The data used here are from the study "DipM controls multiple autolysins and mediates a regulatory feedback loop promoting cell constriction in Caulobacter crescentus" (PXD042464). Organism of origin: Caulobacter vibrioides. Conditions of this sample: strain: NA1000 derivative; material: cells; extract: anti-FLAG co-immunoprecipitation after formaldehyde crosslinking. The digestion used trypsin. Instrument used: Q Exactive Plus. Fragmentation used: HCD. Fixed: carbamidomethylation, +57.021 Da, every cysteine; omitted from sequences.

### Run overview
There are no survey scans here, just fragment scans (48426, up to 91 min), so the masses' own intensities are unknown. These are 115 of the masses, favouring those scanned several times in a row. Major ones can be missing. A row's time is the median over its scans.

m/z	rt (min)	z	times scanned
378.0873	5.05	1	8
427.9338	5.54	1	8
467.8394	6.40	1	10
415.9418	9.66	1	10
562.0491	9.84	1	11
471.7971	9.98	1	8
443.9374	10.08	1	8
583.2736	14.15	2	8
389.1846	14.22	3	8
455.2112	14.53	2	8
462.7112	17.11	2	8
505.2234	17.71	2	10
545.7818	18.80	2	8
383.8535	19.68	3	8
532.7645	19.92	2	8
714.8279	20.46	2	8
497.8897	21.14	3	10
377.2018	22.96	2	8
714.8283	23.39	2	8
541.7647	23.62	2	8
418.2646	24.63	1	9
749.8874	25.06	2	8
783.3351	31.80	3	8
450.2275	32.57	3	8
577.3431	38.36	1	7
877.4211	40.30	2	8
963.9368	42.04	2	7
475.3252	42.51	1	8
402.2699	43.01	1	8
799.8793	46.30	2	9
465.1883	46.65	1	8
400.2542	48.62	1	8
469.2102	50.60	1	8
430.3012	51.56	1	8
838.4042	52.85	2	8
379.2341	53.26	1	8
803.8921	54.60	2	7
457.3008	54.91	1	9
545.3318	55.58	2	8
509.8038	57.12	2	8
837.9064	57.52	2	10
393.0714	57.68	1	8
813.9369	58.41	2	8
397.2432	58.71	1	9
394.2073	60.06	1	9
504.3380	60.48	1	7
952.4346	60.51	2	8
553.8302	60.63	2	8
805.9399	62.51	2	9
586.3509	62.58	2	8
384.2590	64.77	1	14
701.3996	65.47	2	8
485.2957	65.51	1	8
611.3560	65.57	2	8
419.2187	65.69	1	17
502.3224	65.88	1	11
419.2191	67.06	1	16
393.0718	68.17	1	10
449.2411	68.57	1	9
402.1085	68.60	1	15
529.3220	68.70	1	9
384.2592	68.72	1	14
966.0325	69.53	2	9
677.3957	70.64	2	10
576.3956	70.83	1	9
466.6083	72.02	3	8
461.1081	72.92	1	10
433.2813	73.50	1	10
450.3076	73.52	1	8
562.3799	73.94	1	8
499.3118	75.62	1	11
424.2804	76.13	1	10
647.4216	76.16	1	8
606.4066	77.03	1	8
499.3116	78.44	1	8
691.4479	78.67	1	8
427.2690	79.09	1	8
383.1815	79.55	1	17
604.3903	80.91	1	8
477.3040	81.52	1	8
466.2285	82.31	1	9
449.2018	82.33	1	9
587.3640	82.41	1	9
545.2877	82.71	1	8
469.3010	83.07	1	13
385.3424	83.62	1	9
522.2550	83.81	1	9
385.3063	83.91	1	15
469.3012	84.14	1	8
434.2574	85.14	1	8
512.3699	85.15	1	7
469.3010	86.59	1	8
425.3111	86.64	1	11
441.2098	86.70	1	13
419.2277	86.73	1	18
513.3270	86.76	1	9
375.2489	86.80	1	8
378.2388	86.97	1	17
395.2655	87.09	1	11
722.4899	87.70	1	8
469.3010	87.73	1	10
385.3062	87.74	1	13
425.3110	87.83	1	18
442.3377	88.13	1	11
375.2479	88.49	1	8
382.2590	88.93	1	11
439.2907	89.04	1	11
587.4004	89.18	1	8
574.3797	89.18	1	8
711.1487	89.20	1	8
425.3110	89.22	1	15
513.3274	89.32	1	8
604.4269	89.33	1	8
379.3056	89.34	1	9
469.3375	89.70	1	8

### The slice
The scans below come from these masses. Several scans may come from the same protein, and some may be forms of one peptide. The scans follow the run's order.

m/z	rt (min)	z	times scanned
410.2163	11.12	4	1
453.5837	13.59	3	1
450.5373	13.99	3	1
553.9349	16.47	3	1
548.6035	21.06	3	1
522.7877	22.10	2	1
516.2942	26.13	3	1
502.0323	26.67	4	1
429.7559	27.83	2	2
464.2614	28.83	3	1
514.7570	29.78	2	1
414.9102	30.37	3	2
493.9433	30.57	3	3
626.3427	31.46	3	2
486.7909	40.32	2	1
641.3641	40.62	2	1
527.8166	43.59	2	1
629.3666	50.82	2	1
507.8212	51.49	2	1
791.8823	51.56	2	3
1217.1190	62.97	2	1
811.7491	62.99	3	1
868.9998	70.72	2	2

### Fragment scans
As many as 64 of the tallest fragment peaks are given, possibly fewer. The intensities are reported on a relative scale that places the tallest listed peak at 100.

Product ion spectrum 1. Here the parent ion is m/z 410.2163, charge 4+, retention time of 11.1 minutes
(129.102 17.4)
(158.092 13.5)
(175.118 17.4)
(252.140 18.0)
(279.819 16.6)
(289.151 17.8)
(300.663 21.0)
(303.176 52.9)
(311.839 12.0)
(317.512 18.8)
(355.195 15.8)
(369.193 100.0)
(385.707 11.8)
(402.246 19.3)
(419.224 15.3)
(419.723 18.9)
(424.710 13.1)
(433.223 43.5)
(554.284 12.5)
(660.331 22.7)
Candidate sequences:
1. RRSAEHQIEEVGAR (0.99)
Peak labels:
(129.102 17.4) (?)
(158.092 13.5) (y1-NH3)
(175.118 17.4) (y1)
(252.140 18.0) (?)
(279.819 16.6) (?)
(289.151 17.8) (b7³⁺)
(300.663 21.0) (b5²⁺)
(303.176 52.9) (y3)
(311.839 12.0) (?)
(317.512 18.8) (?)
(355.195 15.8) (?)
(369.193 100.0) (b6²⁺)
(385.707 11.8) (?)
(402.246 19.3) (y4)
(419.224 15.3) (?)
(419.723 18.9) (?)
(424.710 13.1) (b7-NH3²⁺)
(433.223 43.5) (b7²⁺)
(554.284 12.5) (b9²⁺)
(660.331 22.7) (y6)

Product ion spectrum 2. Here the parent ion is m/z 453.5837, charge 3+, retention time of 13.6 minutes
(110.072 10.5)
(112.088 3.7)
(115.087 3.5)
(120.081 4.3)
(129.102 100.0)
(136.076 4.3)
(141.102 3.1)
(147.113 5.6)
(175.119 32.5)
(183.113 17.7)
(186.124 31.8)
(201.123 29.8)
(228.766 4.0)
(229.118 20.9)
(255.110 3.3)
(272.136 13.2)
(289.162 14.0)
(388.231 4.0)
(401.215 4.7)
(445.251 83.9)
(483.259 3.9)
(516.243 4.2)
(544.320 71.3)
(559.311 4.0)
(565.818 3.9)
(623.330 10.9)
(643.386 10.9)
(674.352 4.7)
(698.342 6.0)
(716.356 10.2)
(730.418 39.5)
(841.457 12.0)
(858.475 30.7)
Candidate sequences:
1. IDSGKQSVVGVNR (0.99)
Peak labels:
(110.072 10.5) (?)
(112.088 3.7) (immonium R-NH3)
(115.087 3.5) (?)
(120.081 4.3) (?)
(129.102 100.0) (?)
(136.076 4.3) (?)
(141.102 3.1) (?)
(147.113 5.6) (?)
(175.119 32.5) (y1)
(183.113 17.7) (?)
(186.124 31.8) (int. GK)
(201.123 29.8) (a2)
(228.766 4.0) (?)
(229.118 20.9) (b2)
(255.110 3.3) (?)
(272.136 13.2) (y2-NH3)
(289.162 14.0) (y2)
(388.231 4.0) (y3)
(401.215 4.7) (int. SGKQ)
(445.251 83.9) (y4)
(483.259 3.9) (b5-H2O)
(516.243 4.2) (?)
(544.320 71.3) (y5)
(559.311 4.0) (?)
(565.818 3.9) (y11²⁺)
(623.330 10.9) (y12²⁺)
(643.386 10.9) (y6)
(674.352 4.7) (?)
(698.342 6.0) (b7-H2O)
(716.356 10.2) (b7)
(730.418 39.5) (y7)
(841.457 12.0) (y8-NH3)
(858.475 30.7) (y8)

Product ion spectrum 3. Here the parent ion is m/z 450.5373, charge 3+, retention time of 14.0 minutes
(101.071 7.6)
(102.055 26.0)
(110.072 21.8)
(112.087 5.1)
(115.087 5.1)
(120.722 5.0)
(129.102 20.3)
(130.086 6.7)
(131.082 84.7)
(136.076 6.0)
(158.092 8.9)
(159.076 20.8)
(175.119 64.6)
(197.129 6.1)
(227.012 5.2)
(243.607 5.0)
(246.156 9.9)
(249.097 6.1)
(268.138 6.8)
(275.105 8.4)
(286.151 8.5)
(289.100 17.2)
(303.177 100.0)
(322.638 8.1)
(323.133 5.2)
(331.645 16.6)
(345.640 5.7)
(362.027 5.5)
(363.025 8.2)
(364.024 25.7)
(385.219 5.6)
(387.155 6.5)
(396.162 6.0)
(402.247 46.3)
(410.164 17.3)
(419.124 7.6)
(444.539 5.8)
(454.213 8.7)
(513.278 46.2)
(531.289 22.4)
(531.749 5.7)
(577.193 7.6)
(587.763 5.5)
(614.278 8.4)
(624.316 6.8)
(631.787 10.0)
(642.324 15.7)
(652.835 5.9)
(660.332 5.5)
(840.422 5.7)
Relative to scan 1, this peptide measures about 288.25 Da lighter. Shared peaks include scan 1's y1, y3, y4 and y6. Shifted by that mass, divided by the ion's charge: that scan's b7²⁺ to 289.100 (b5²⁺ here), b9²⁺ to 410.164 (b7²⁺ here).
Candidate sequences:
1. SAEHQIEEVGAR plus an aluminium ion in place of three protons (+23.958 Da), site not determined (0.90)
Peak labels:
(101.071 7.6) (immonium Q)
(102.055 26.0) (immonium E)
(110.072 21.8) (immonium H)
(112.087 5.1) (immonium R-NH3)
(115.087 5.1) (?)
(120.722 5.0) (?)
(129.102 20.3) (?)
(130.086 6.7) (?)
(131.082 84.7) (a2)
(136.076 6.0) (?)
(158.092 8.9) (y1-NH3)
(159.076 20.8) (b2)
(175.119 64.6) (y1)
(197.129 6.1) (?)
(227.012 5.2) (?)
(243.607 5.0) (?)
(246.156 9.9) (y2)
(249.097 6.1) (?)
(268.138 6.8) (?)
(275.105 8.4) (?)
(286.151 8.5) (y3-NH3)
(289.100 17.2) (b5²⁺)
(303.177 100.0) (y3)
(322.638 8.1) (?)
(323.133 5.2) (?)
(331.645 16.6) (?)
(345.640 5.7) (b6²⁺)
(362.027 5.5) (?)
(363.025 8.2) (?)
(364.024 25.7) (?)
(385.219 5.6) (y4-NH3)
(387.155 6.5) (?)
(396.162 6.0) (?)
(402.247 46.3) (y4)
(410.164 17.3) (b7²⁺)
(419.124 7.6) (int. E[Cation:Al]HQ)
(444.539 5.8) (parent-H2O³⁺)
(454.213 8.7) (?)
(513.278 46.2) (y5-H2O)
(531.289 22.4) (y5)
(531.749 5.7) (?)
(577.193 7.6) (b5)
(587.763 5.5) (?)
(614.278 8.4) (?)
(624.316 6.8) (?)
(631.787 10.0) (y11²⁺)
(642.324 15.7) (y6-H2O)
(652.835 5.9) (?)
(660.332 5.5) (y6)
(840.422 5.7) (?)

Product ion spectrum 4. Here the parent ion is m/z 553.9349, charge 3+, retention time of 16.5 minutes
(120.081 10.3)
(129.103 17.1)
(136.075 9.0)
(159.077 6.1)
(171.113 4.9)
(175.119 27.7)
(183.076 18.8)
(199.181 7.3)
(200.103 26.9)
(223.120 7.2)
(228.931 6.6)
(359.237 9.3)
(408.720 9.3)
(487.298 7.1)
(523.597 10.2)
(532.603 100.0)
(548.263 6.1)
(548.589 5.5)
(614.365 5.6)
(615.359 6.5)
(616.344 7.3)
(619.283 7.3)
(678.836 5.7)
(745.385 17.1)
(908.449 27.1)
Candidate sequences:
1. M[Oxidation]RVYYDRDADLAR (0.90)
Peak labels:
(120.081 10.3) (?)
(129.103 17.1) (?)
(136.075 9.0) (immonium Y)
(159.077 6.1) (?)
(171.113 4.9) (?)
(175.119 27.7) (y1)
(183.076 18.8) (?)
(199.181 7.3) (?)
(200.103 26.9) (?)
(223.120 7.2) (?)
(228.931 6.6) (?)
(359.237 9.3) (y3)
(408.720 9.3) (y7²⁺)
(487.298 7.1) (?)
(523.597 10.2) (?)
(532.603 100.0) (parent-CH4SO³⁺)
(548.263 6.1) (parent-NH3³⁺)
(548.589 5.5) (?)
(614.365 5.6) (?)
(615.359 6.5) (?)
(616.344 7.3) (?)
(619.283 7.3) (?)
(678.836 5.7) (y11²⁺)
(745.385 17.1) (?)
(908.449 27.1) (?)
Probably mixed in: AQYEEIAQR/2 at m/z 554.27, with b2 200.103, y4 487.298, y5 616.344, y6 745.385, y7 908.449

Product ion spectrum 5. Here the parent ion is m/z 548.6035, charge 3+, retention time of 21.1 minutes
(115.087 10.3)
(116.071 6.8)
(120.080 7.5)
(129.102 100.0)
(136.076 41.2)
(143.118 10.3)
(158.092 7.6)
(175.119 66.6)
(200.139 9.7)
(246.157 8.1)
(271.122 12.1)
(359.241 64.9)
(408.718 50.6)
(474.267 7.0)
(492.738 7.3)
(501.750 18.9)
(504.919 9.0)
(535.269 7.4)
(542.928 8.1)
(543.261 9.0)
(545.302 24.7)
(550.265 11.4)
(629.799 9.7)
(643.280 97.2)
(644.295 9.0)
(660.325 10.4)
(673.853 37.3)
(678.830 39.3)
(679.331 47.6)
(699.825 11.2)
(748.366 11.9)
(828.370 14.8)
Compared with scan 4, the neutral mass is about 15.99 Da lighter. Shared peaks include that scan's y1, y3, y7²⁺ and y11²⁺.
Candidate sequences:
1. MRVYYDRDADLAR (0.99)
Peak labels:
(115.087 10.3) (?)
(116.071 6.8) (?)
(120.080 7.5) (?)
(129.102 100.0) (?)
(136.076 41.2) (immonium Y)
(143.118 10.3) (?)
(158.092 7.6) (y1-NH3)
(175.119 66.6) (y1)
(200.139 9.7) (?)
(246.157 8.1) (y2)
(271.122 12.1) (b2-NH3)
(359.241 64.9) (y3)
(408.718 50.6) (y7²⁺)
(474.267 7.0) (y4)
(492.738 7.3) (b7²⁺)
(501.750 18.9) (?)
(504.919 9.0) (y12³⁺)
(535.269 7.4) (?)
(542.928 8.1) (parent-NH3³⁺)
(543.261 9.0) (parent-NH3³⁺ M+1)
(545.302 24.7) (y5)
(550.265 11.4) (?)
(629.799 9.7) (?)
(643.280 97.2) (b10²⁺)
(644.295 9.0) (?)
(660.325 10.4) (y6)
(673.853 37.3) (?)
(678.830 39.3) (y11²⁺)
(679.331 47.6) (y11²⁺ M+1)
(699.825 11.2) (b11²⁺)
(748.366 11.9) (y12-NH3²⁺)
(828.370 14.8) (b6)

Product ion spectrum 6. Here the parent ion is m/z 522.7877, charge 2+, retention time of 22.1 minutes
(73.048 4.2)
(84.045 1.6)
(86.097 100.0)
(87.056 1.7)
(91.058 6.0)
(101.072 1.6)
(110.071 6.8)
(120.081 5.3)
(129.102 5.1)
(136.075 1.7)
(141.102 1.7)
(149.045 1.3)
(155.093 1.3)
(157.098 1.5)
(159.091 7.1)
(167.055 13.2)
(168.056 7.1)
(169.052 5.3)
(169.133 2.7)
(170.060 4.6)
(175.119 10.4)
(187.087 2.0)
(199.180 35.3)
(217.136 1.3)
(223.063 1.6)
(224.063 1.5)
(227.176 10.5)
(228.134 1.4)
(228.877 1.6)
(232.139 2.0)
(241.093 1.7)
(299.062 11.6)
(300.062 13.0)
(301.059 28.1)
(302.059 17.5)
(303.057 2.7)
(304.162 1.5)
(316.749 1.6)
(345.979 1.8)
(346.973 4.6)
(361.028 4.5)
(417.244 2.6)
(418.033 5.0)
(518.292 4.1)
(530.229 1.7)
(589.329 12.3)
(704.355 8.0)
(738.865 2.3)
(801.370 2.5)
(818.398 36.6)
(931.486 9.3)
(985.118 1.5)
Candidate sequences:
1. ILNDATIER (0.99)
Peak labels:
(73.048 4.2) (?)
(84.045 1.6) (immonium E-H2O)
(86.097 100.0) (immonium L/I)
(87.056 1.7) (immonium N)
(91.058 6.0) (?)
(101.072 1.6) (?)
(110.071 6.8) (?)
(120.081 5.3) (?)
(129.102 5.1) (?)
(136.075 1.7) (?)
(141.102 1.7) (?)
(149.045 1.3) (?)
(155.093 1.3) (?)
(157.098 1.5) (?)
(159.091 7.1) (?)
(167.055 13.2) (?)
(168.056 7.1) (?)
(169.052 5.3) (?)
(169.133 2.7) (?)
(170.060 4.6) (?)
(175.119 10.4) (y1)
(187.087 2.0) (?)
(199.180 35.3) (a2)
(217.136 1.3) (?)
(223.063 1.6) (?)
(224.063 1.5) (?)
(227.176 10.5) (b2)
(228.134 1.4) (int. LN)
(228.877 1.6) (?)
(232.139 2.0) (?)
(241.093 1.7) (?)
(299.062 11.6) (?)
(300.062 13.0) (?)
(301.059 28.1) (?)
(302.059 17.5) (?)
(303.057 2.7) (?)
(304.162 1.5) (y2)
(316.749 1.6) (?)
(345.979 1.8) (?)
(346.973 4.6) (?)
(361.028 4.5) (?)
(417.244 2.6) (y3)
(418.033 5.0) (?)
(518.292 4.1) (y4)
(530.229 1.7) (?)
(589.329 12.3) (y5)
(704.355 8.0) (y6)
(738.865 2.3) (?)
(801.370 2.5) (y7-NH3)
(818.398 36.6) (y7)
(931.486 9.3) (y8)
(985.118 1.5) (?)

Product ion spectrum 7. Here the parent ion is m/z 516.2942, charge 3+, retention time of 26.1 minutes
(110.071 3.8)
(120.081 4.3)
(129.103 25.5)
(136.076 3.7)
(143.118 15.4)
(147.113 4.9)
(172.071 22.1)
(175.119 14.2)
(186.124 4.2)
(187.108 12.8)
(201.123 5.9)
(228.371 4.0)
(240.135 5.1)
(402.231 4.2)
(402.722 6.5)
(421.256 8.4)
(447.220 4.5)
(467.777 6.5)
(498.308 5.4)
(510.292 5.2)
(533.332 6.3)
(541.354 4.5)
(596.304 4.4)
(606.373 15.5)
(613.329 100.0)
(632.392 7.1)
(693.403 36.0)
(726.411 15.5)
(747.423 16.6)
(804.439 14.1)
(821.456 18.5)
Candidate sequences:
1. RVLEDIQSGKFVR (0.99)
Peak labels:
(110.071 3.8) (?)
(120.081 4.3) (b2-NH3²⁺)
(129.103 25.5) (?)
(136.076 3.7) (?)
(143.118 15.4) (?)
(147.113 4.9) (?)
(172.071 22.1) (?)
(175.119 14.2) (y1)
(186.124 4.2) (int. GK)
(187.108 12.8) (?)
(201.123 5.9) (?)
(228.371 4.0) (?)
(240.135 5.1) (?)
(402.231 4.2) (y7-H2O²⁺)
(402.722 6.5) (y7-NH3²⁺)
(421.256 8.4) (y3)
(447.220 4.5) (?)
(467.777 6.5) (y8²⁺)
(498.308 5.4) (b4)
(510.292 5.2) (parent-H2O³⁺)
(533.332 6.3) (?)
(541.354 4.5) (?)
(596.304 4.4) (b5-NH3)
(606.373 15.5) (y5)
(613.329 100.0) (b5)
(632.392 7.1) (?)
(693.403 36.0) (y6)
(726.411 15.5) (b6)
(747.423 16.6) (?)
(804.439 14.1) (y7-NH3)
(821.456 18.5) (y7)

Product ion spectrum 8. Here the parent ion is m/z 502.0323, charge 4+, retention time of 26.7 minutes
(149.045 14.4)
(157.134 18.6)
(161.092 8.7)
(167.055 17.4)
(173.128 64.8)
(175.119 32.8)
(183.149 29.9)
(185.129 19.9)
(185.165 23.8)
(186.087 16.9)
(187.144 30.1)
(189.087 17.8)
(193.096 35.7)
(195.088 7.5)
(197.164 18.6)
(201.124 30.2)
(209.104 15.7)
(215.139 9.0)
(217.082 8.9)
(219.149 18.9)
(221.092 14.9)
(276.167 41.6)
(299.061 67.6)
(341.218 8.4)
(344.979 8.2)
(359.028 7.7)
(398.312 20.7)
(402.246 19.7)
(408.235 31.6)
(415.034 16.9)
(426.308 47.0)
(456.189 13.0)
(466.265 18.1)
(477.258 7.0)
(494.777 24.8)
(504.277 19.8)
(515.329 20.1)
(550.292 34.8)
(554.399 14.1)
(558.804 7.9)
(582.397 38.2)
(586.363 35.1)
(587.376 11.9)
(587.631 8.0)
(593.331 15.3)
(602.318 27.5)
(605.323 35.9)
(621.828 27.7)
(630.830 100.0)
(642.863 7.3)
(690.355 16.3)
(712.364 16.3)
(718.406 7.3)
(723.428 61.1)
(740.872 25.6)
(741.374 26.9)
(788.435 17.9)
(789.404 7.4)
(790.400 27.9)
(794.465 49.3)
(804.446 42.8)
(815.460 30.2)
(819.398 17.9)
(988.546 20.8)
Candidate sequences:
1. KIAIVGYGSQGHAHALNLR (0.99)
Peak labels:
(149.045 14.4) (?)
(157.134 18.6) (int. IA-CO)
(161.092 8.7) (?)
(167.055 17.4) (?)
(173.128 64.8) (?)
(175.119 32.8) (y1)
(183.149 29.9) (?)
(185.129 19.9) (int. IA)
(185.165 23.8) (?)
(186.087 16.9) (int. QG)
(187.144 30.1) (?)
(189.087 17.8) (?)
(193.096 35.7) (int. GY-CO)
(195.088 7.5) (int. GH)
(197.164 18.6) (?)
(201.124 30.2) (?)
(209.104 15.7) (int. HA)
(215.139 9.0) (?)
(217.082 8.9) (?)
(219.149 18.9) (?)
(221.092 14.9) (int. GY)
(276.167 41.6) (?)
(299.061 67.6) (?)
(341.218 8.4) (int. LNL)
(344.979 8.2) (?)
(359.028 7.7) (?)
(398.312 20.7) (a4)
(402.246 19.7) (y3)
(408.235 31.6) (?)
(415.034 16.9) (?)
(426.308 47.0) (b4)
(456.189 13.0) (?)
(466.265 18.1) (y8²⁺)
(477.258 7.0) (?)
(494.777 24.8) (y9²⁺)
(504.277 19.8) (?)
(515.329 20.1) (y4)
(550.292 34.8) (y10-NH3²⁺)
(554.399 14.1) (a6)
(558.804 7.9) (y10²⁺)
(582.397 38.2) (b6)
(586.363 35.1) (y5)
(587.376 11.9) (?)
(587.631 8.0) (?)
(593.331 15.3) (?)
(602.318 27.5) (y11²⁺)
(605.323 35.9) (?)
(621.828 27.7) (y12-H2O²⁺)
(630.830 100.0) (y12²⁺)
(642.863 7.3) (?)
(690.355 16.3) (?)
(712.364 16.3) (y13²⁺)
(718.406 7.3) (?)
(723.428 61.1) (y6)
(740.872 25.6) (y14²⁺)
(741.374 26.9) (y14²⁺ M+1)
(788.435 17.9) (?)
(789.404 7.4) (?)
(790.400 27.9) (y15²⁺)
(794.465 49.3) (y7)
(804.446 42.8) (?)
(815.460 30.2) (?)
(819.398 17.9) (?)
(988.546 20.8) (y9)

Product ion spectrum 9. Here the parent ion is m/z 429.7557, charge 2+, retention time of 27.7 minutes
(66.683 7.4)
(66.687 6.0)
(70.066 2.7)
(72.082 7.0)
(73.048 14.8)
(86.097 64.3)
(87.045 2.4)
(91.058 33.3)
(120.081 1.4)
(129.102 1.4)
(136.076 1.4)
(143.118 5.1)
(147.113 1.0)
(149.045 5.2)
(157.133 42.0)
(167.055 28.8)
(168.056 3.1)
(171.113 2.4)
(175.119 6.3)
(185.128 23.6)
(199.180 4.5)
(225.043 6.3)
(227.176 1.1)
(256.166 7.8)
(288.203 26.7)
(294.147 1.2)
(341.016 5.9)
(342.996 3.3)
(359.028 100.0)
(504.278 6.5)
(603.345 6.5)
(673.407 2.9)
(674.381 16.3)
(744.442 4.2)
Candidate sequences:
1. ALAVTDIR (0.99)
Peak labels:
(66.683 7.4) (?)
(66.687 6.0) (?)
(70.066 2.7) (?)
(72.082 7.0) (immonium V)
(73.048 14.8) (?)
(86.097 64.3) (immonium L/I)
(87.045 2.4) (?)
(91.058 33.3) (?)
(120.081 1.4) (?)
(129.102 1.4) (?)
(136.076 1.4) (?)
(143.118 5.1) (int. AV-CO)
(147.113 1.0) (?)
(149.045 5.2) (?)
(157.133 42.0) (a2)
(167.055 28.8) (?)
(168.056 3.1) (?)
(171.113 2.4) (int. AV)
(175.119 6.3) (y1)
(185.128 23.6) (b2)
(199.180 4.5) (?)
(225.043 6.3) (?)
(227.176 1.1) (?)
(256.166 7.8) (b3)
(288.203 26.7) (y2)
(294.147 1.2) (?)
(341.016 5.9) (?)
(342.996 3.3) (?)
(359.028 100.0) (?)
(504.278 6.5) (y4)
(603.345 6.5) (y5)
(673.407 2.9) (?)
(674.381 16.3) (y6)
(744.442 4.2) (?)

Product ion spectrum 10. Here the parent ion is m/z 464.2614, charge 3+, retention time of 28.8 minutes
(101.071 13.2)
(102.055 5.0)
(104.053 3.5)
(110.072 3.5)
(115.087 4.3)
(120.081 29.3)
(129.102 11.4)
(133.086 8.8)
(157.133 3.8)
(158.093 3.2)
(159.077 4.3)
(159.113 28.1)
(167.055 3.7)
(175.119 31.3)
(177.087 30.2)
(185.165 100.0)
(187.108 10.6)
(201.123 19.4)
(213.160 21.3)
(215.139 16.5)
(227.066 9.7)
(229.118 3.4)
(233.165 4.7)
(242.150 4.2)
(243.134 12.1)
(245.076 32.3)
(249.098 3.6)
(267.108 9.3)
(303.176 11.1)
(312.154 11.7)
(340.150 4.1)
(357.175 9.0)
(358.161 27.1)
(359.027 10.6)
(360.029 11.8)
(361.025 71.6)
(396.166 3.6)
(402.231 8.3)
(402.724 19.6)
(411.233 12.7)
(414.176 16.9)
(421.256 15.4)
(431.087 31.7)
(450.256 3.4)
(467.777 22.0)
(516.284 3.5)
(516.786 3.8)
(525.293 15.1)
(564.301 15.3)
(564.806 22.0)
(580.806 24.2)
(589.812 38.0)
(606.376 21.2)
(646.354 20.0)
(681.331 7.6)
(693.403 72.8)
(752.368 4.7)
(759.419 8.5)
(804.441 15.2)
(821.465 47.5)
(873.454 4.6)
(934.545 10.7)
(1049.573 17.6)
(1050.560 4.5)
Relative to scan 7, the neutral mass is about 156.10 Da lighter. The peaks in common include scan 7's y1, y3, y5, y6, y7 and y8²⁺.
Candidate sequences:
1. VLEDIQSGKFVR (0.99)
Peak labels:
(101.071 13.2) (immonium Q)
(102.055 5.0) (immonium E)
(104.053 3.5) (?)
(110.072 3.5) (?)
(115.087 4.3) (?)
(120.081 29.3) (immonium F)
(129.102 11.4) (?)
(133.086 8.8) (?)
(157.133 3.8) (?)
(158.093 3.2) (y1-NH3)
(159.077 4.3) (?)
(159.113 28.1) (?)
(167.055 3.7) (?)
(175.119 31.3) (y1)
(177.087 30.2) (?)
(185.165 100.0) (a2)
(187.108 10.6) (?)
(201.123 19.4) (int. DI-CO)
(213.160 21.3) (b2)
(215.139 16.5) (int. LE-CO)
(227.066 9.7) (int. ED-H2O)
(229.118 3.4) (int. DI)
(233.165 4.7) (?)
(242.150 4.2) (int. IQ)
(243.134 12.1) (int. LE)
(245.076 32.3) (int. ED)
(249.098 3.6) (?)
(267.108 9.3) (?)
(303.176 11.1) (?)
(312.154 11.7) (?)
(340.150 4.1) (int. LED-H2O)
(357.175 9.0) (int. DIQ)
(358.161 27.1) (int. LED)
(359.027 10.6) (?)
(360.029 11.8) (?)
(361.025 71.6) (?)
(396.166 3.6) (?)
(402.231 8.3) (y7-H2O²⁺)
(402.724 19.6) (y7-NH3²⁺)
(411.233 12.7) (y7²⁺)
(414.176 16.9) (?)
(421.256 15.4) (y3)
(431.087 31.7) (?)
(450.256 3.4) (?)
(467.777 22.0) (y8²⁺)
(516.284 3.5) (y9-H2O²⁺)
(516.786 3.8) (y9-H2O²⁺ M+1)
(525.293 15.1) (y9²⁺)
(564.301 15.3) (?)
(564.806 22.0) (?)
(580.806 24.2) (y10-H2O²⁺)
(589.812 38.0) (y10²⁺)
(606.376 21.2) (y5)
(646.354 20.0) (y11²⁺)
(681.331 7.6) (?)
(693.403 72.8) (y6)
(752.368 4.7) (?)
(759.419 8.5) (?)
(804.441 15.2) (y7-NH3)
(821.465 47.5) (y7)
(873.454 4.6) (?)
(934.545 10.7) (y8)
(1049.573 17.6) (y9)
(1050.560 4.5) (?)

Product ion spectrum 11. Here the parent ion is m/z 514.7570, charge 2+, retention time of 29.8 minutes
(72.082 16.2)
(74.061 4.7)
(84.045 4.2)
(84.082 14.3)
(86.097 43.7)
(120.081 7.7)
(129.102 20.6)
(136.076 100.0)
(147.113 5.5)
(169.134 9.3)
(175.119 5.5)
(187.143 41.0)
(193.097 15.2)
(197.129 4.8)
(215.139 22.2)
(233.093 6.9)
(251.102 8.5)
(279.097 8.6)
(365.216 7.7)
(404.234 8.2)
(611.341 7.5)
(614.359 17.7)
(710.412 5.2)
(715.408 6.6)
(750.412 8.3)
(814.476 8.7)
Candidate sequences:
1. YDTGNIFAK (0.90)
Peak labels:
(72.082 16.2) (?)
(74.061 4.7) (immonium T)
(84.045 4.2) (?)
(84.082 14.3) (immonium K-NH3)
(86.097 43.7) (immonium L/I)
(120.081 7.7) (immonium F)
(129.102 20.6) (y1-H2O)
(136.076 100.0) (immonium Y)
(147.113 5.5) (y1)
(169.134 9.3) (?)
(175.119 5.5) (?)
(187.143 41.0) (?)
(193.097 15.2) (?)
(197.129 4.8) (?)
(215.139 22.2) (?)
(233.093 6.9) (?)
(251.102 8.5) (a2)
(279.097 8.6) (b2)
(365.216 7.7) (y3)
(404.234 8.2) (?)
(611.341 7.5) (?)
(614.359 17.7) (?)
(710.412 5.2) (?)
(715.408 6.6) (?)
(750.412 8.3) (y7)
(814.476 8.7) (?)

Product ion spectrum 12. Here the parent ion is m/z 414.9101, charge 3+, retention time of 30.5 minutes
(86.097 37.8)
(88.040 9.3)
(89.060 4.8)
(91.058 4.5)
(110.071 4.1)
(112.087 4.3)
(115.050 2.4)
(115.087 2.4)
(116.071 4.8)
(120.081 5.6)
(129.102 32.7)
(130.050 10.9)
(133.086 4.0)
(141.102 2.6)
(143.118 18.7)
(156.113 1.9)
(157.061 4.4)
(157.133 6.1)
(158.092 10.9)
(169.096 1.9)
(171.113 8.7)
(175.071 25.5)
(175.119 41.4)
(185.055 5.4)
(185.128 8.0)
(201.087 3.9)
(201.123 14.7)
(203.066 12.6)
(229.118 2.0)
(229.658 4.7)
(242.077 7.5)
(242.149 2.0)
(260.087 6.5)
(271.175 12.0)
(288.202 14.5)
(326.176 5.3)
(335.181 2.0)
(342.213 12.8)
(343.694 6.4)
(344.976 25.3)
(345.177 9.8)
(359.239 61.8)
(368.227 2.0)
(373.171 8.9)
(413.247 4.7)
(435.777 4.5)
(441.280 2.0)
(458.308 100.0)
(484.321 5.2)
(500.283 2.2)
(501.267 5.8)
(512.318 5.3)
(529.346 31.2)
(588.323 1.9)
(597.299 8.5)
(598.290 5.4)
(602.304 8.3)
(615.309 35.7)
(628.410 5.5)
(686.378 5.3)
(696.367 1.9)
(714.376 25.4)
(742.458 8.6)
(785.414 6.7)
Candidate sequences:
1. DSGIKNVAVALR (0.99)
Peak labels:
(86.097 37.8) (immonium L/I)
(88.040 9.3) (a1)
(89.060 4.8) (?)
(91.058 4.5) (?)
(110.071 4.1) (?)
(112.087 4.3) (immonium R-NH3)
(115.050 2.4) (?)
(115.087 2.4) (?)
(116.071 4.8) (?)
(120.081 5.6) (?)
(129.102 32.7) (?)
(130.050 10.9) (?)
(133.086 4.0) (?)
(141.102 2.6) (?)
(143.118 18.7) (int. GI-CO)
(156.113 1.9) (?)
(157.061 4.4) (?)
(157.133 6.1) (int. AL-CO)
(158.092 10.9) (y1-NH3)
(169.096 1.9) (?)
(171.113 8.7) (int. GI)
(175.071 25.5) (a2)
(175.119 41.4) (y1)
(185.055 5.4) (b2-H2O)
(185.128 8.0) (int. AL)
(201.087 3.9) (?)
(201.123 14.7) (?)
(203.066 12.6) (b2)
(229.118 2.0) (?)
(229.658 4.7) (y4²⁺)
(242.077 7.5) (b3-H2O)
(242.149 2.0) (int. AVA)
(260.087 6.5) (b3)
(271.175 12.0) (y2-NH3)
(288.202 14.5) (y2)
(326.176 5.3) (?)
(335.181 2.0) (?)
(342.213 12.8) (y3-NH3)
(343.694 6.4) (?)
(344.976 25.3) (?)
(345.177 9.8) (a4)
(359.239 61.8) (y3)
(368.227 2.0) (?)
(373.171 8.9) (b4)
(413.247 4.7) (int. GIKN)
(435.777 4.5) (y8²⁺)
(441.280 2.0) (y4-NH3)
(458.308 100.0) (y4)
(484.321 5.2) (?)
(500.283 2.2) (?)
(501.267 5.8) (b5)
(512.318 5.3) (y5-NH3)
(529.346 31.2) (y5)
(588.323 1.9) (?)
(597.299 8.5) (b6-H2O)
(598.290 5.4) (?)
(602.304 8.3) (?)
(615.309 35.7) (b6)
(628.410 5.5) (y6)
(686.378 5.3) (a7)
(696.367 1.9) (b7-H2O)
(714.376 25.4) (b7)
(742.458 8.6) (y7)
(785.414 6.7) (b8)

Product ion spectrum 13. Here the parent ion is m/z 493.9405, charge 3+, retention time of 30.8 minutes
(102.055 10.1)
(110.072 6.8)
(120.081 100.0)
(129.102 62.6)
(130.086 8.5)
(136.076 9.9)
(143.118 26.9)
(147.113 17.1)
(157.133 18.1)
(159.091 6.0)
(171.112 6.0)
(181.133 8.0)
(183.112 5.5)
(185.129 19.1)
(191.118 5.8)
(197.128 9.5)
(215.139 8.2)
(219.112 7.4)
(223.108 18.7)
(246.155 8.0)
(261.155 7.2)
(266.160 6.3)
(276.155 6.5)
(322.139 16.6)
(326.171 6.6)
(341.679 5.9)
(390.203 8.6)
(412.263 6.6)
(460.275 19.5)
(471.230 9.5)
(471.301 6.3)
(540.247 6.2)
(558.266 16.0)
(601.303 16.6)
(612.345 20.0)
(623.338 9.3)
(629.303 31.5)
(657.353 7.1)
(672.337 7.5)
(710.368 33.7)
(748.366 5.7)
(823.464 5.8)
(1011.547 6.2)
Candidate sequences:
1. AKATVGEISYALEK (0.99)
Peak labels:
(102.055 10.1) (immonium E)
(110.072 6.8) (?)
(120.081 100.0) (?)
(129.102 62.6) (y1-H2O)
(130.086 8.5) (y1-NH3)
(136.076 9.9) (immonium Y)
(143.118 26.9) (?)
(147.113 17.1) (y1)
(157.133 18.1) (?)
(159.091 6.0) (?)
(171.112 6.0) (?)
(181.133 8.0) (?)
(183.112 5.5) (b2-NH3)
(185.129 19.1) (?)
(191.118 5.8) (?)
(197.128 9.5) (?)
(215.139 8.2) (?)
(219.112 7.4) (?)
(223.108 18.7) (?)
(246.155 8.0) (?)
(261.155 7.2) (?)
(266.160 6.3) (?)
(276.155 6.5) (y2)
(322.139 16.6) (int. SYA)
(326.171 6.6) (?)
(341.679 5.9) (?)
(390.203 8.6) (?)
(412.263 6.6) (?)
(460.275 19.5) (y4)
(471.230 9.5) (?)
(471.301 6.3) (?)
(540.247 6.2) (?)
(558.266 16.0) (?)
(601.303 16.6) (?)
(612.345 20.0) (?)
(623.338 9.3) (y5)
(629.303 31.5) (?)
(657.353 7.1) (b7)
(672.337 7.5) (?)
(710.368 33.7) (y6)
(748.366 5.7) (?)
(823.464 5.8) (y7)
(1011.547 6.2) (?)

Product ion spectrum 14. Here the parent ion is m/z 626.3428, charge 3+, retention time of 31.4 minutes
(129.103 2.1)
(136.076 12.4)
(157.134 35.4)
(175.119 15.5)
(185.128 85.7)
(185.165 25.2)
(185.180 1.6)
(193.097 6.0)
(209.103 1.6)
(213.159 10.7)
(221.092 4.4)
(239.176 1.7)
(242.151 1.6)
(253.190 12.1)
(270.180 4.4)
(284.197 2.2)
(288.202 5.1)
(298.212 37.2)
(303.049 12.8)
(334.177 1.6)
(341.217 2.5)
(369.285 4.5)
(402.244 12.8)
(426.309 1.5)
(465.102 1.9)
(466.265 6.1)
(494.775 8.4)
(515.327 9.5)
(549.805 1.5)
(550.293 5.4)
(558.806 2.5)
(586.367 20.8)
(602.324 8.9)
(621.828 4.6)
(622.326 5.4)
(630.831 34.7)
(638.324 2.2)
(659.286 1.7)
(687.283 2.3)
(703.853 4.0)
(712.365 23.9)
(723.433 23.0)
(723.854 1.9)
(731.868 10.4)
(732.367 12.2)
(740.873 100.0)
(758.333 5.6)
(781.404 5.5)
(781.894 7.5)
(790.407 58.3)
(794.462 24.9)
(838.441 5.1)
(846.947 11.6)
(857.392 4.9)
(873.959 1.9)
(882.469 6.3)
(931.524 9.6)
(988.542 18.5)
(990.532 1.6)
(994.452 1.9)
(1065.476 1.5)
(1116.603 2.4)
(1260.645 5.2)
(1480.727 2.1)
Relative to scan 8, this peptide measures about 128.09 Da lighter. The peaks in common include that scan's y9, y9²⁺, y10²⁺, y11²⁺, y12²⁺, y13²⁺, y14²⁺ and y15²⁺. Moved by the same mass: that scan's b4 to 298.212 (b3 here).
Candidate sequences:
1. IAIVGYGSQGHAHALNLR (0.99)
Peak labels:
(129.103 2.1) (?)
(136.076 12.4) (immonium Y)
(157.134 35.4) (a2)
(175.119 15.5) (y1)
(185.128 85.7) (b2)
(185.165 25.2) (int. IV-CO)
(185.180 1.6) (?)
(193.097 6.0) (int. GY-CO)
(209.103 1.6) (int. HA)
(213.159 10.7) (int. IV)
(221.092 4.4) (int. GY)
(239.176 1.7) (?)
(242.151 1.6) (?)
(253.190 12.1) (?)
(270.180 4.4) (int. IVG)
(284.197 2.2) (int. AIV)
(288.202 5.1) (y2)
(298.212 37.2) (b3)
(303.049 12.8) (?)
(334.177 1.6) (?)
(341.217 2.5) (int. LNL)
(369.285 4.5) (?)
(402.244 12.8) (y3)
(426.309 1.5) (?)
(465.102 1.9) (?)
(466.265 6.1) (y8²⁺)
(494.775 8.4) (y9²⁺)
(515.327 9.5) (y4)
(549.805 1.5) (?)
(550.293 5.4) (y10-NH3²⁺)
(558.806 2.5) (y10²⁺)
(586.367 20.8) (y5)
(602.324 8.9) (y11²⁺)
(621.828 4.6) (y12-H2O²⁺)
(622.326 5.4) (y12-H2O²⁺ M+1)
(630.831 34.7) (y12²⁺)
(638.324 2.2) (?)
(659.286 1.7) (?)
(687.283 2.3) (?)
(703.853 4.0) (y13-NH3²⁺)
(712.365 23.9) (y13²⁺)
(723.433 23.0) (y6)
(723.854 1.9) (?)
(731.868 10.4) (y14-H2O²⁺)
(732.367 12.2) (y14-NH3²⁺)
(740.873 100.0) (y14²⁺)
(758.333 5.6) (?)
(781.404 5.5) (y15-H2O²⁺)
(781.894 7.5) (y15-NH3²⁺)
(790.407 58.3) (y15²⁺)
(794.462 24.9) (y7)
(838.441 5.1) (y16-NH3²⁺)
(846.947 11.6) (y16²⁺)
(857.392 4.9) (?)
(873.959 1.9) (y17-NH3²⁺)
(882.469 6.3) (y17²⁺)
(931.524 9.6) (y8)
(988.542 18.5) (y9)
(990.532 1.6) (?)
(994.452 1.9) (?)
(1065.476 1.5) (?)
(1116.603 2.4) (y10)
(1260.645 5.2) (y12)
(1480.727 2.1) (y14)

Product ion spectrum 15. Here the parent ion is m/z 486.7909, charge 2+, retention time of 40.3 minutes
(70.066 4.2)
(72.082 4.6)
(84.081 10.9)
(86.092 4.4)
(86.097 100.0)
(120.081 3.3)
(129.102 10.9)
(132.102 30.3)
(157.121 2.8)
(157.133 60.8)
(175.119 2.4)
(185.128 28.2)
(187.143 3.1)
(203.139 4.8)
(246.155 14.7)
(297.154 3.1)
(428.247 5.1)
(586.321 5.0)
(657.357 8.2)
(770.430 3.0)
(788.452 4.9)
Candidate sequences:
1. ALADKISAAL (0.90)
Peak labels:
(70.066 4.2) (?)
(72.082 4.6) (?)
(84.081 10.9) (immonium K-NH3)
(86.092 4.4) (?)
(86.097 100.0) (immonium L/I)
(120.081 3.3) (?)
(129.102 10.9) (?)
(132.102 30.3) (y1)
(157.121 2.8) (?)
(157.133 60.8) (a2)
(175.119 2.4) (?)
(185.128 28.2) (b2)
(187.143 3.1) (?)
(203.139 4.8) (y2)
(246.155 14.7) (?)
(297.154 3.1) (?)
(428.247 5.1) (int. LADK)
(586.321 5.0) (?)
(657.357 8.2) (?)
(770.430 3.0) (?)
(788.452 4.9) (y8)

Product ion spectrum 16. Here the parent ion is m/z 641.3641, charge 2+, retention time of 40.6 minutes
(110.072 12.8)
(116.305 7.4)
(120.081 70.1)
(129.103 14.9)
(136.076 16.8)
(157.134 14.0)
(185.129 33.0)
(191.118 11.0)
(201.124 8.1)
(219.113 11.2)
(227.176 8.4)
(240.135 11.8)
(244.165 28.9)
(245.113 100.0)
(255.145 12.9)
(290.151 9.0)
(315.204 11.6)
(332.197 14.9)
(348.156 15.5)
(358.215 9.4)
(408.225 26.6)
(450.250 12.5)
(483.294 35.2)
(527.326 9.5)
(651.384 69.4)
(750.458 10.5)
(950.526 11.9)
Candidate sequences:
1. IAFAEVPAPAAPK (0.99)
Peak labels:
(110.072 12.8) (?)
(116.305 7.4) (?)
(120.081 70.1) (immonium F)
(129.103 14.9) (y1-H2O)
(136.076 16.8) (?)
(157.134 14.0) (a2)
(185.129 33.0) (b2)
(191.118 11.0) (int. AF-CO)
(201.124 8.1) (?)
(219.113 11.2) (int. AF)
(227.176 8.4) (?)
(240.135 11.8) (int. APA)
(244.165 28.9) (y2)
(245.113 100.0) (?)
(255.145 12.9) (?)
(290.151 9.0) (int. AFA)
(315.204 11.6) (y3)
(332.197 14.9) (b3)
(348.156 15.5) (int. FAE)
(358.215 9.4) (?)
(408.225 26.6) (int. PAPAA)
(450.250 12.5) (?)
(483.294 35.2) (y5)
(527.326 9.5) (?)
(651.384 69.4) (y7)
(750.458 10.5) (y8)
(950.526 11.9) (y10)

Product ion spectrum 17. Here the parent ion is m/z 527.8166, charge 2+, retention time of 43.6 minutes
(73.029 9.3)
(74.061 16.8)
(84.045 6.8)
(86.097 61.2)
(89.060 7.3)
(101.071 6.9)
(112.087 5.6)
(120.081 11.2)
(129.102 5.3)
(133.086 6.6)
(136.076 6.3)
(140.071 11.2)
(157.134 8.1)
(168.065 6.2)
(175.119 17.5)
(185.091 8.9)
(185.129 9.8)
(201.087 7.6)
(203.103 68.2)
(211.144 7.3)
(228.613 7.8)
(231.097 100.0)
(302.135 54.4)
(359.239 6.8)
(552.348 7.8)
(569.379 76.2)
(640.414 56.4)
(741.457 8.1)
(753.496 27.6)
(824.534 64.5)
Candidate sequences:
1. TEALAPLLAR (0.99)
Peak labels:
(73.029 9.3) (?)
(74.061 16.8) (a1)
(84.045 6.8) (immonium E-H2O)
(86.097 61.2) (immonium L/I)
(89.060 7.3) (?)
(101.071 6.9) (?)
(112.087 5.6) (immonium R-NH3)
(120.081 11.2) (?)
(129.102 5.3) (?)
(133.086 6.6) (?)
(136.076 6.3) (?)
(140.071 11.2) (?)
(157.134 8.1) (int. AL-CO)
(168.065 6.2) (?)
(175.119 17.5) (y1)
(185.091 8.9) (?)
(185.129 9.8) (int. AL)
(201.087 7.6) (int. EA)
(203.103 68.2) (a2)
(211.144 7.3) (int. PL)
(228.613 7.8) (?)
(231.097 100.0) (b2)
(302.135 54.4) (b3)
(359.239 6.8) (y3)
(552.348 7.8) (y5-NH3)
(569.379 76.2) (y5)
(640.414 56.4) (y6)
(741.457 8.1) (?)
(753.496 27.6) (y7)
(824.534 64.5) (y8)

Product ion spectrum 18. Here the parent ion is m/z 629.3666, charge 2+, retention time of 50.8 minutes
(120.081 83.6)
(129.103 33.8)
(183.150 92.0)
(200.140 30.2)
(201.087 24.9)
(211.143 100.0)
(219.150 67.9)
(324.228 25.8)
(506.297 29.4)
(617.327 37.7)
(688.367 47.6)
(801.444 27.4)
Candidate sequences:
1. FVPLLAGVAKDQ (0.90)
Peak labels:
(120.081 83.6) (immonium F)
(129.103 33.8) (?)
(183.150 92.0) (int. PL-CO)
(200.140 30.2) (int. AK)
(201.087 24.9) (?)
(211.143 100.0) (int. PL)
(219.150 67.9) (a2)
(324.228 25.8) (int. PLL)
(506.297 29.4) (y10²⁺)
(617.327 37.7) (y6)
(688.367 47.6) (y7)
(801.444 27.4) (y8)

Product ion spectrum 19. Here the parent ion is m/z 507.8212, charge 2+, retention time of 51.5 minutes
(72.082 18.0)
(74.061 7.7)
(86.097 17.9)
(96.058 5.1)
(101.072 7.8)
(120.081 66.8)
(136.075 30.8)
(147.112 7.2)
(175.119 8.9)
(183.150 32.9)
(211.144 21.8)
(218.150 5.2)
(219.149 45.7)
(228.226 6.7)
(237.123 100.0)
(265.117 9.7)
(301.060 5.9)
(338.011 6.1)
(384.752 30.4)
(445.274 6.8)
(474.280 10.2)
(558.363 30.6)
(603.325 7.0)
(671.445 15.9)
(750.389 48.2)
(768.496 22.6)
Against scan 18, this peptide measures about 243.09 Da lighter. Moved by the same mass, divided by the ion's charge: scan 18's y7 to 445.274 (y5 here), y8 to 558.363 (y6 here), y10²⁺ to 384.752 (y8²⁺ here).
Candidate sequences:
1. FVPLLAGVAK (0.99)
Peak labels:
(72.082 18.0) (immonium V)
(74.061 7.7) (?)
(86.097 17.9) (immonium L/I)
(96.058 5.1) (?)
(101.072 7.8) (?)
(120.081 66.8) (immonium F)
(136.075 30.8) (?)
(147.112 7.2) (y1)
(175.119 8.9) (?)
(183.150 32.9) (int. PL-CO)
(211.144 21.8) (int. PL)
(218.150 5.2) (y2)
(219.149 45.7) (a2)
(228.226 6.7) (?)
(237.123 100.0) (?)
(265.117 9.7) (?)
(301.060 5.9) (?)
(338.011 6.1) (?)
(384.752 30.4) (y8²⁺)
(445.274 6.8) (y5)
(474.280 10.2) (?)
(558.363 30.6) (y6)
(603.325 7.0) (?)
(671.445 15.9) (y7)
(750.389 48.2) (?)
(768.496 22.6) (y8)

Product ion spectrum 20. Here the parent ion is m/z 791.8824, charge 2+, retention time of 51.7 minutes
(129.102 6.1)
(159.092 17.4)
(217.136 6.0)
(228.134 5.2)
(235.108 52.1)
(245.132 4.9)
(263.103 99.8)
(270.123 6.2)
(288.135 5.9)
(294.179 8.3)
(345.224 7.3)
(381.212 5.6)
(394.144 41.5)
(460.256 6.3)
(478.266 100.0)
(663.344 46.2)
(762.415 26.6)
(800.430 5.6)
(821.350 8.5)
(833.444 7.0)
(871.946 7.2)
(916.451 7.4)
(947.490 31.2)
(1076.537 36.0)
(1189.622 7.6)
Candidate sequences:
1. DFMLENAVGQPSFK (0.99)
Peak labels:
(129.102 6.1) (y1-H2O)
(159.092 17.4) (?)
(217.136 6.0) (int. ML-CO)
(228.134 5.2) (int. AVG)
(235.108 52.1) (a2)
(245.132 4.9) (int. ML)
(263.103 99.8) (b2)
(270.123 6.2) (?)
(288.135 5.9) (?)
(294.179 8.3) (y2)
(345.224 7.3) (?)
(381.212 5.6) (y3)
(394.144 41.5) (b3)
(460.256 6.3) (y4-H2O)
(478.266 100.0) (y4)
(663.344 46.2) (y6)
(762.415 26.6) (y7)
(800.430 5.6) (?)
(821.350 8.5) (b7)
(833.444 7.0) (y8)
(871.946 7.2) (?)
(916.451 7.4) (?)
(947.490 31.2) (y9)
(1076.537 36.0) (y10)
(1189.622 7.6) (y11)

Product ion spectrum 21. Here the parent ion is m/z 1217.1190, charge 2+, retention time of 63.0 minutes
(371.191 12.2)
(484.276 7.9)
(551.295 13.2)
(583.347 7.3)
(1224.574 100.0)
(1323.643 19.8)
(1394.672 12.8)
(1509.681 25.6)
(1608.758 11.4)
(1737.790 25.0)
Candidate sequences:
1. LLGAELVEVDAVPYSNPDNYVR (0.90)
Peak labels:
(371.191 12.2) (int. LGAE)
(484.276 7.9) (b5)
(551.295 13.2) (y4)
(583.347 7.3) (?)
(1224.574 100.0) (y10)
(1323.643 19.8) (y11)
(1394.672 12.8) (y12)
(1509.681 25.6) (y13)
(1608.758 11.4) (y14)
(1737.790 25.0) (y15)

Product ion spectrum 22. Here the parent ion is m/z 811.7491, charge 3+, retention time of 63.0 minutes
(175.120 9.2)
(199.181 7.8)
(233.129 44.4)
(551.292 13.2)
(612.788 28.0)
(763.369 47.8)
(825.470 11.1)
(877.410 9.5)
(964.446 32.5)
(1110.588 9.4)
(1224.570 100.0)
Candidate sequences:
1. LLGAELVEVDAVPYSNPDNYVR (0.90)
Peak labels:
(175.120 9.2) (y1)
(199.181 7.8) (a2)
(233.129 44.4) (?)
(551.292 13.2) (y4)
(612.788 28.0) (y10²⁺)
(763.369 47.8) (y6)
(825.470 11.1) (b8)
(877.410 9.5) (y7)
(964.446 32.5) (y8)
(1110.588 9.4) (b11)
(1224.570 100.0) (y10)

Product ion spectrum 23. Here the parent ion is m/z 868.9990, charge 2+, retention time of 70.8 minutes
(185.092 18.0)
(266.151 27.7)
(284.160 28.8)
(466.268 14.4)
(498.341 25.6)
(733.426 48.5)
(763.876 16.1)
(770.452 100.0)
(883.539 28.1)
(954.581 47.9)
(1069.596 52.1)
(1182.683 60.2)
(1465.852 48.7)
Candidate sequences:
1. SALPSVLDAIGNTPLIR (0.90)
Peak labels:
(185.092 18.0) (int. PS)
(266.151 27.7) (int. PSV-H2O)
(284.160 28.8) (int. PSV)
(466.268 14.4) (?)
(498.341 25.6) (y4)
(733.426 48.5) (y14²⁺)
(763.876 16.1) (?)
(770.452 100.0) (y7)
(883.539 28.1) (y8)
(954.581 47.9) (y9)
(1069.596 52.1) (y10)
(1182.683 60.2) (y11)
(1465.852 48.7) (y14)

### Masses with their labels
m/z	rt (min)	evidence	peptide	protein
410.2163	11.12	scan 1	RRSAEHQIEEVGAR	ilvC
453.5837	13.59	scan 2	IDSGKQSVVGVNR	Methylmalonyl-CoA mutase (A0A0H3C9U4)
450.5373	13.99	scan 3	SAEHQIEEVGAR with an aluminium ion in place of three protons (+23.958 Da) (unlocalised)	ilvC
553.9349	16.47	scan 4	M[Oxidation]RVYYDRDADLAR	ilvC
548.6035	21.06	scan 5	MRVYYDRDADLAR	ilvC
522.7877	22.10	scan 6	ILNDATIER	Delta-aminolevulinic acid dehydratase (A0A0H3C809)
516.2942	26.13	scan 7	RVLEDIQSGKFVR	ilvC
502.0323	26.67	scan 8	KIAIVGYGSQGHAHALNLR	ilvC
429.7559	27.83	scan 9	ALAVTDIR	ddl
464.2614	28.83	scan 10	VLEDIQSGKFVR	ilvC
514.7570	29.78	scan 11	YDTGNIFAK	Adenosine 5'-monophosphoramidase (A0A0H3CAT7)
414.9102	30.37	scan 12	DSGIKNVAVALR	ilvC
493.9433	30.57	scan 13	AKATVGEISYALEK	Methylmalonyl-CoA mutase (A0A0H3C9U4)
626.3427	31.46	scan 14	IAIVGYGSQGHAHALNLR	ilvC
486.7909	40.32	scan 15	ALADKISAAL	Adenosine 5'-monophosphoramidase (A0A0H3CAT7)
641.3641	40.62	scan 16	IAFAEVPAPAAPK	Methylmalonyl-CoA mutase (A0A0H3C9U4)
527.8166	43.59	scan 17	TEALAPLLAR	ATP-dependent protease subunit (A0A0H3C846)
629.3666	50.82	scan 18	FVPLLAGVAKDQ	pcm
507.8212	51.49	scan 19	FVPLLAGVAK	pcm
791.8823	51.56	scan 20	DFMLENAVGQPSFK	ilvC
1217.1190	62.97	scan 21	LLGAELVEVDAVPYSNPDNYVR	Cysteine synthase (A0A0H3C9I7)
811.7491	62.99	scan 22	LLGAELVEVDAVPYSNPDNYVR	Cysteine synthase (A0A0H3C9I7)
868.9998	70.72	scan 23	SALPSVLDAIGNTPLIR	Cysteine synthase (A0A0H3C9I7)

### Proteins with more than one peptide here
- Scans 1, 3, 4, 5, 7, 8, 10, 12, 14 and 20: 9 peptides of Ketol-acid reductoisomerase (NADP(+)) (ilvC, B8GXW2). These scans cover residues 1-13, 18-48, 277-303 and 307-320 of its 339 residues.
- Scans 2, 13 and 16: 3 peptides of Methylmalonyl-CoA mutase (CCNA_02459, A0A0H3C9U4). These scans cover residues 10-22, 446-458 and 524-537 of its 714 residues.
- Scans 11 and 15: 2 peptides of Adenosine 5'-monophosphoramidase (CCNA_02555, A0A0H3CAT7). These scans cover residues 7-15 and 135-144 of its 144 residues.
- Scans 18 and 19: 2 peptides of Protein-L-isoaspartate O-methyltransferase (pcm, B8GX51). These scans cover residues 211-222 of its 222 residues.
- Scans 21, 22 and 23: 2 peptides of Cysteine synthase (CCNA_01493, A0A0H3C9I7). These scans cover residues 2-18 and 108-129 of its 332 residues.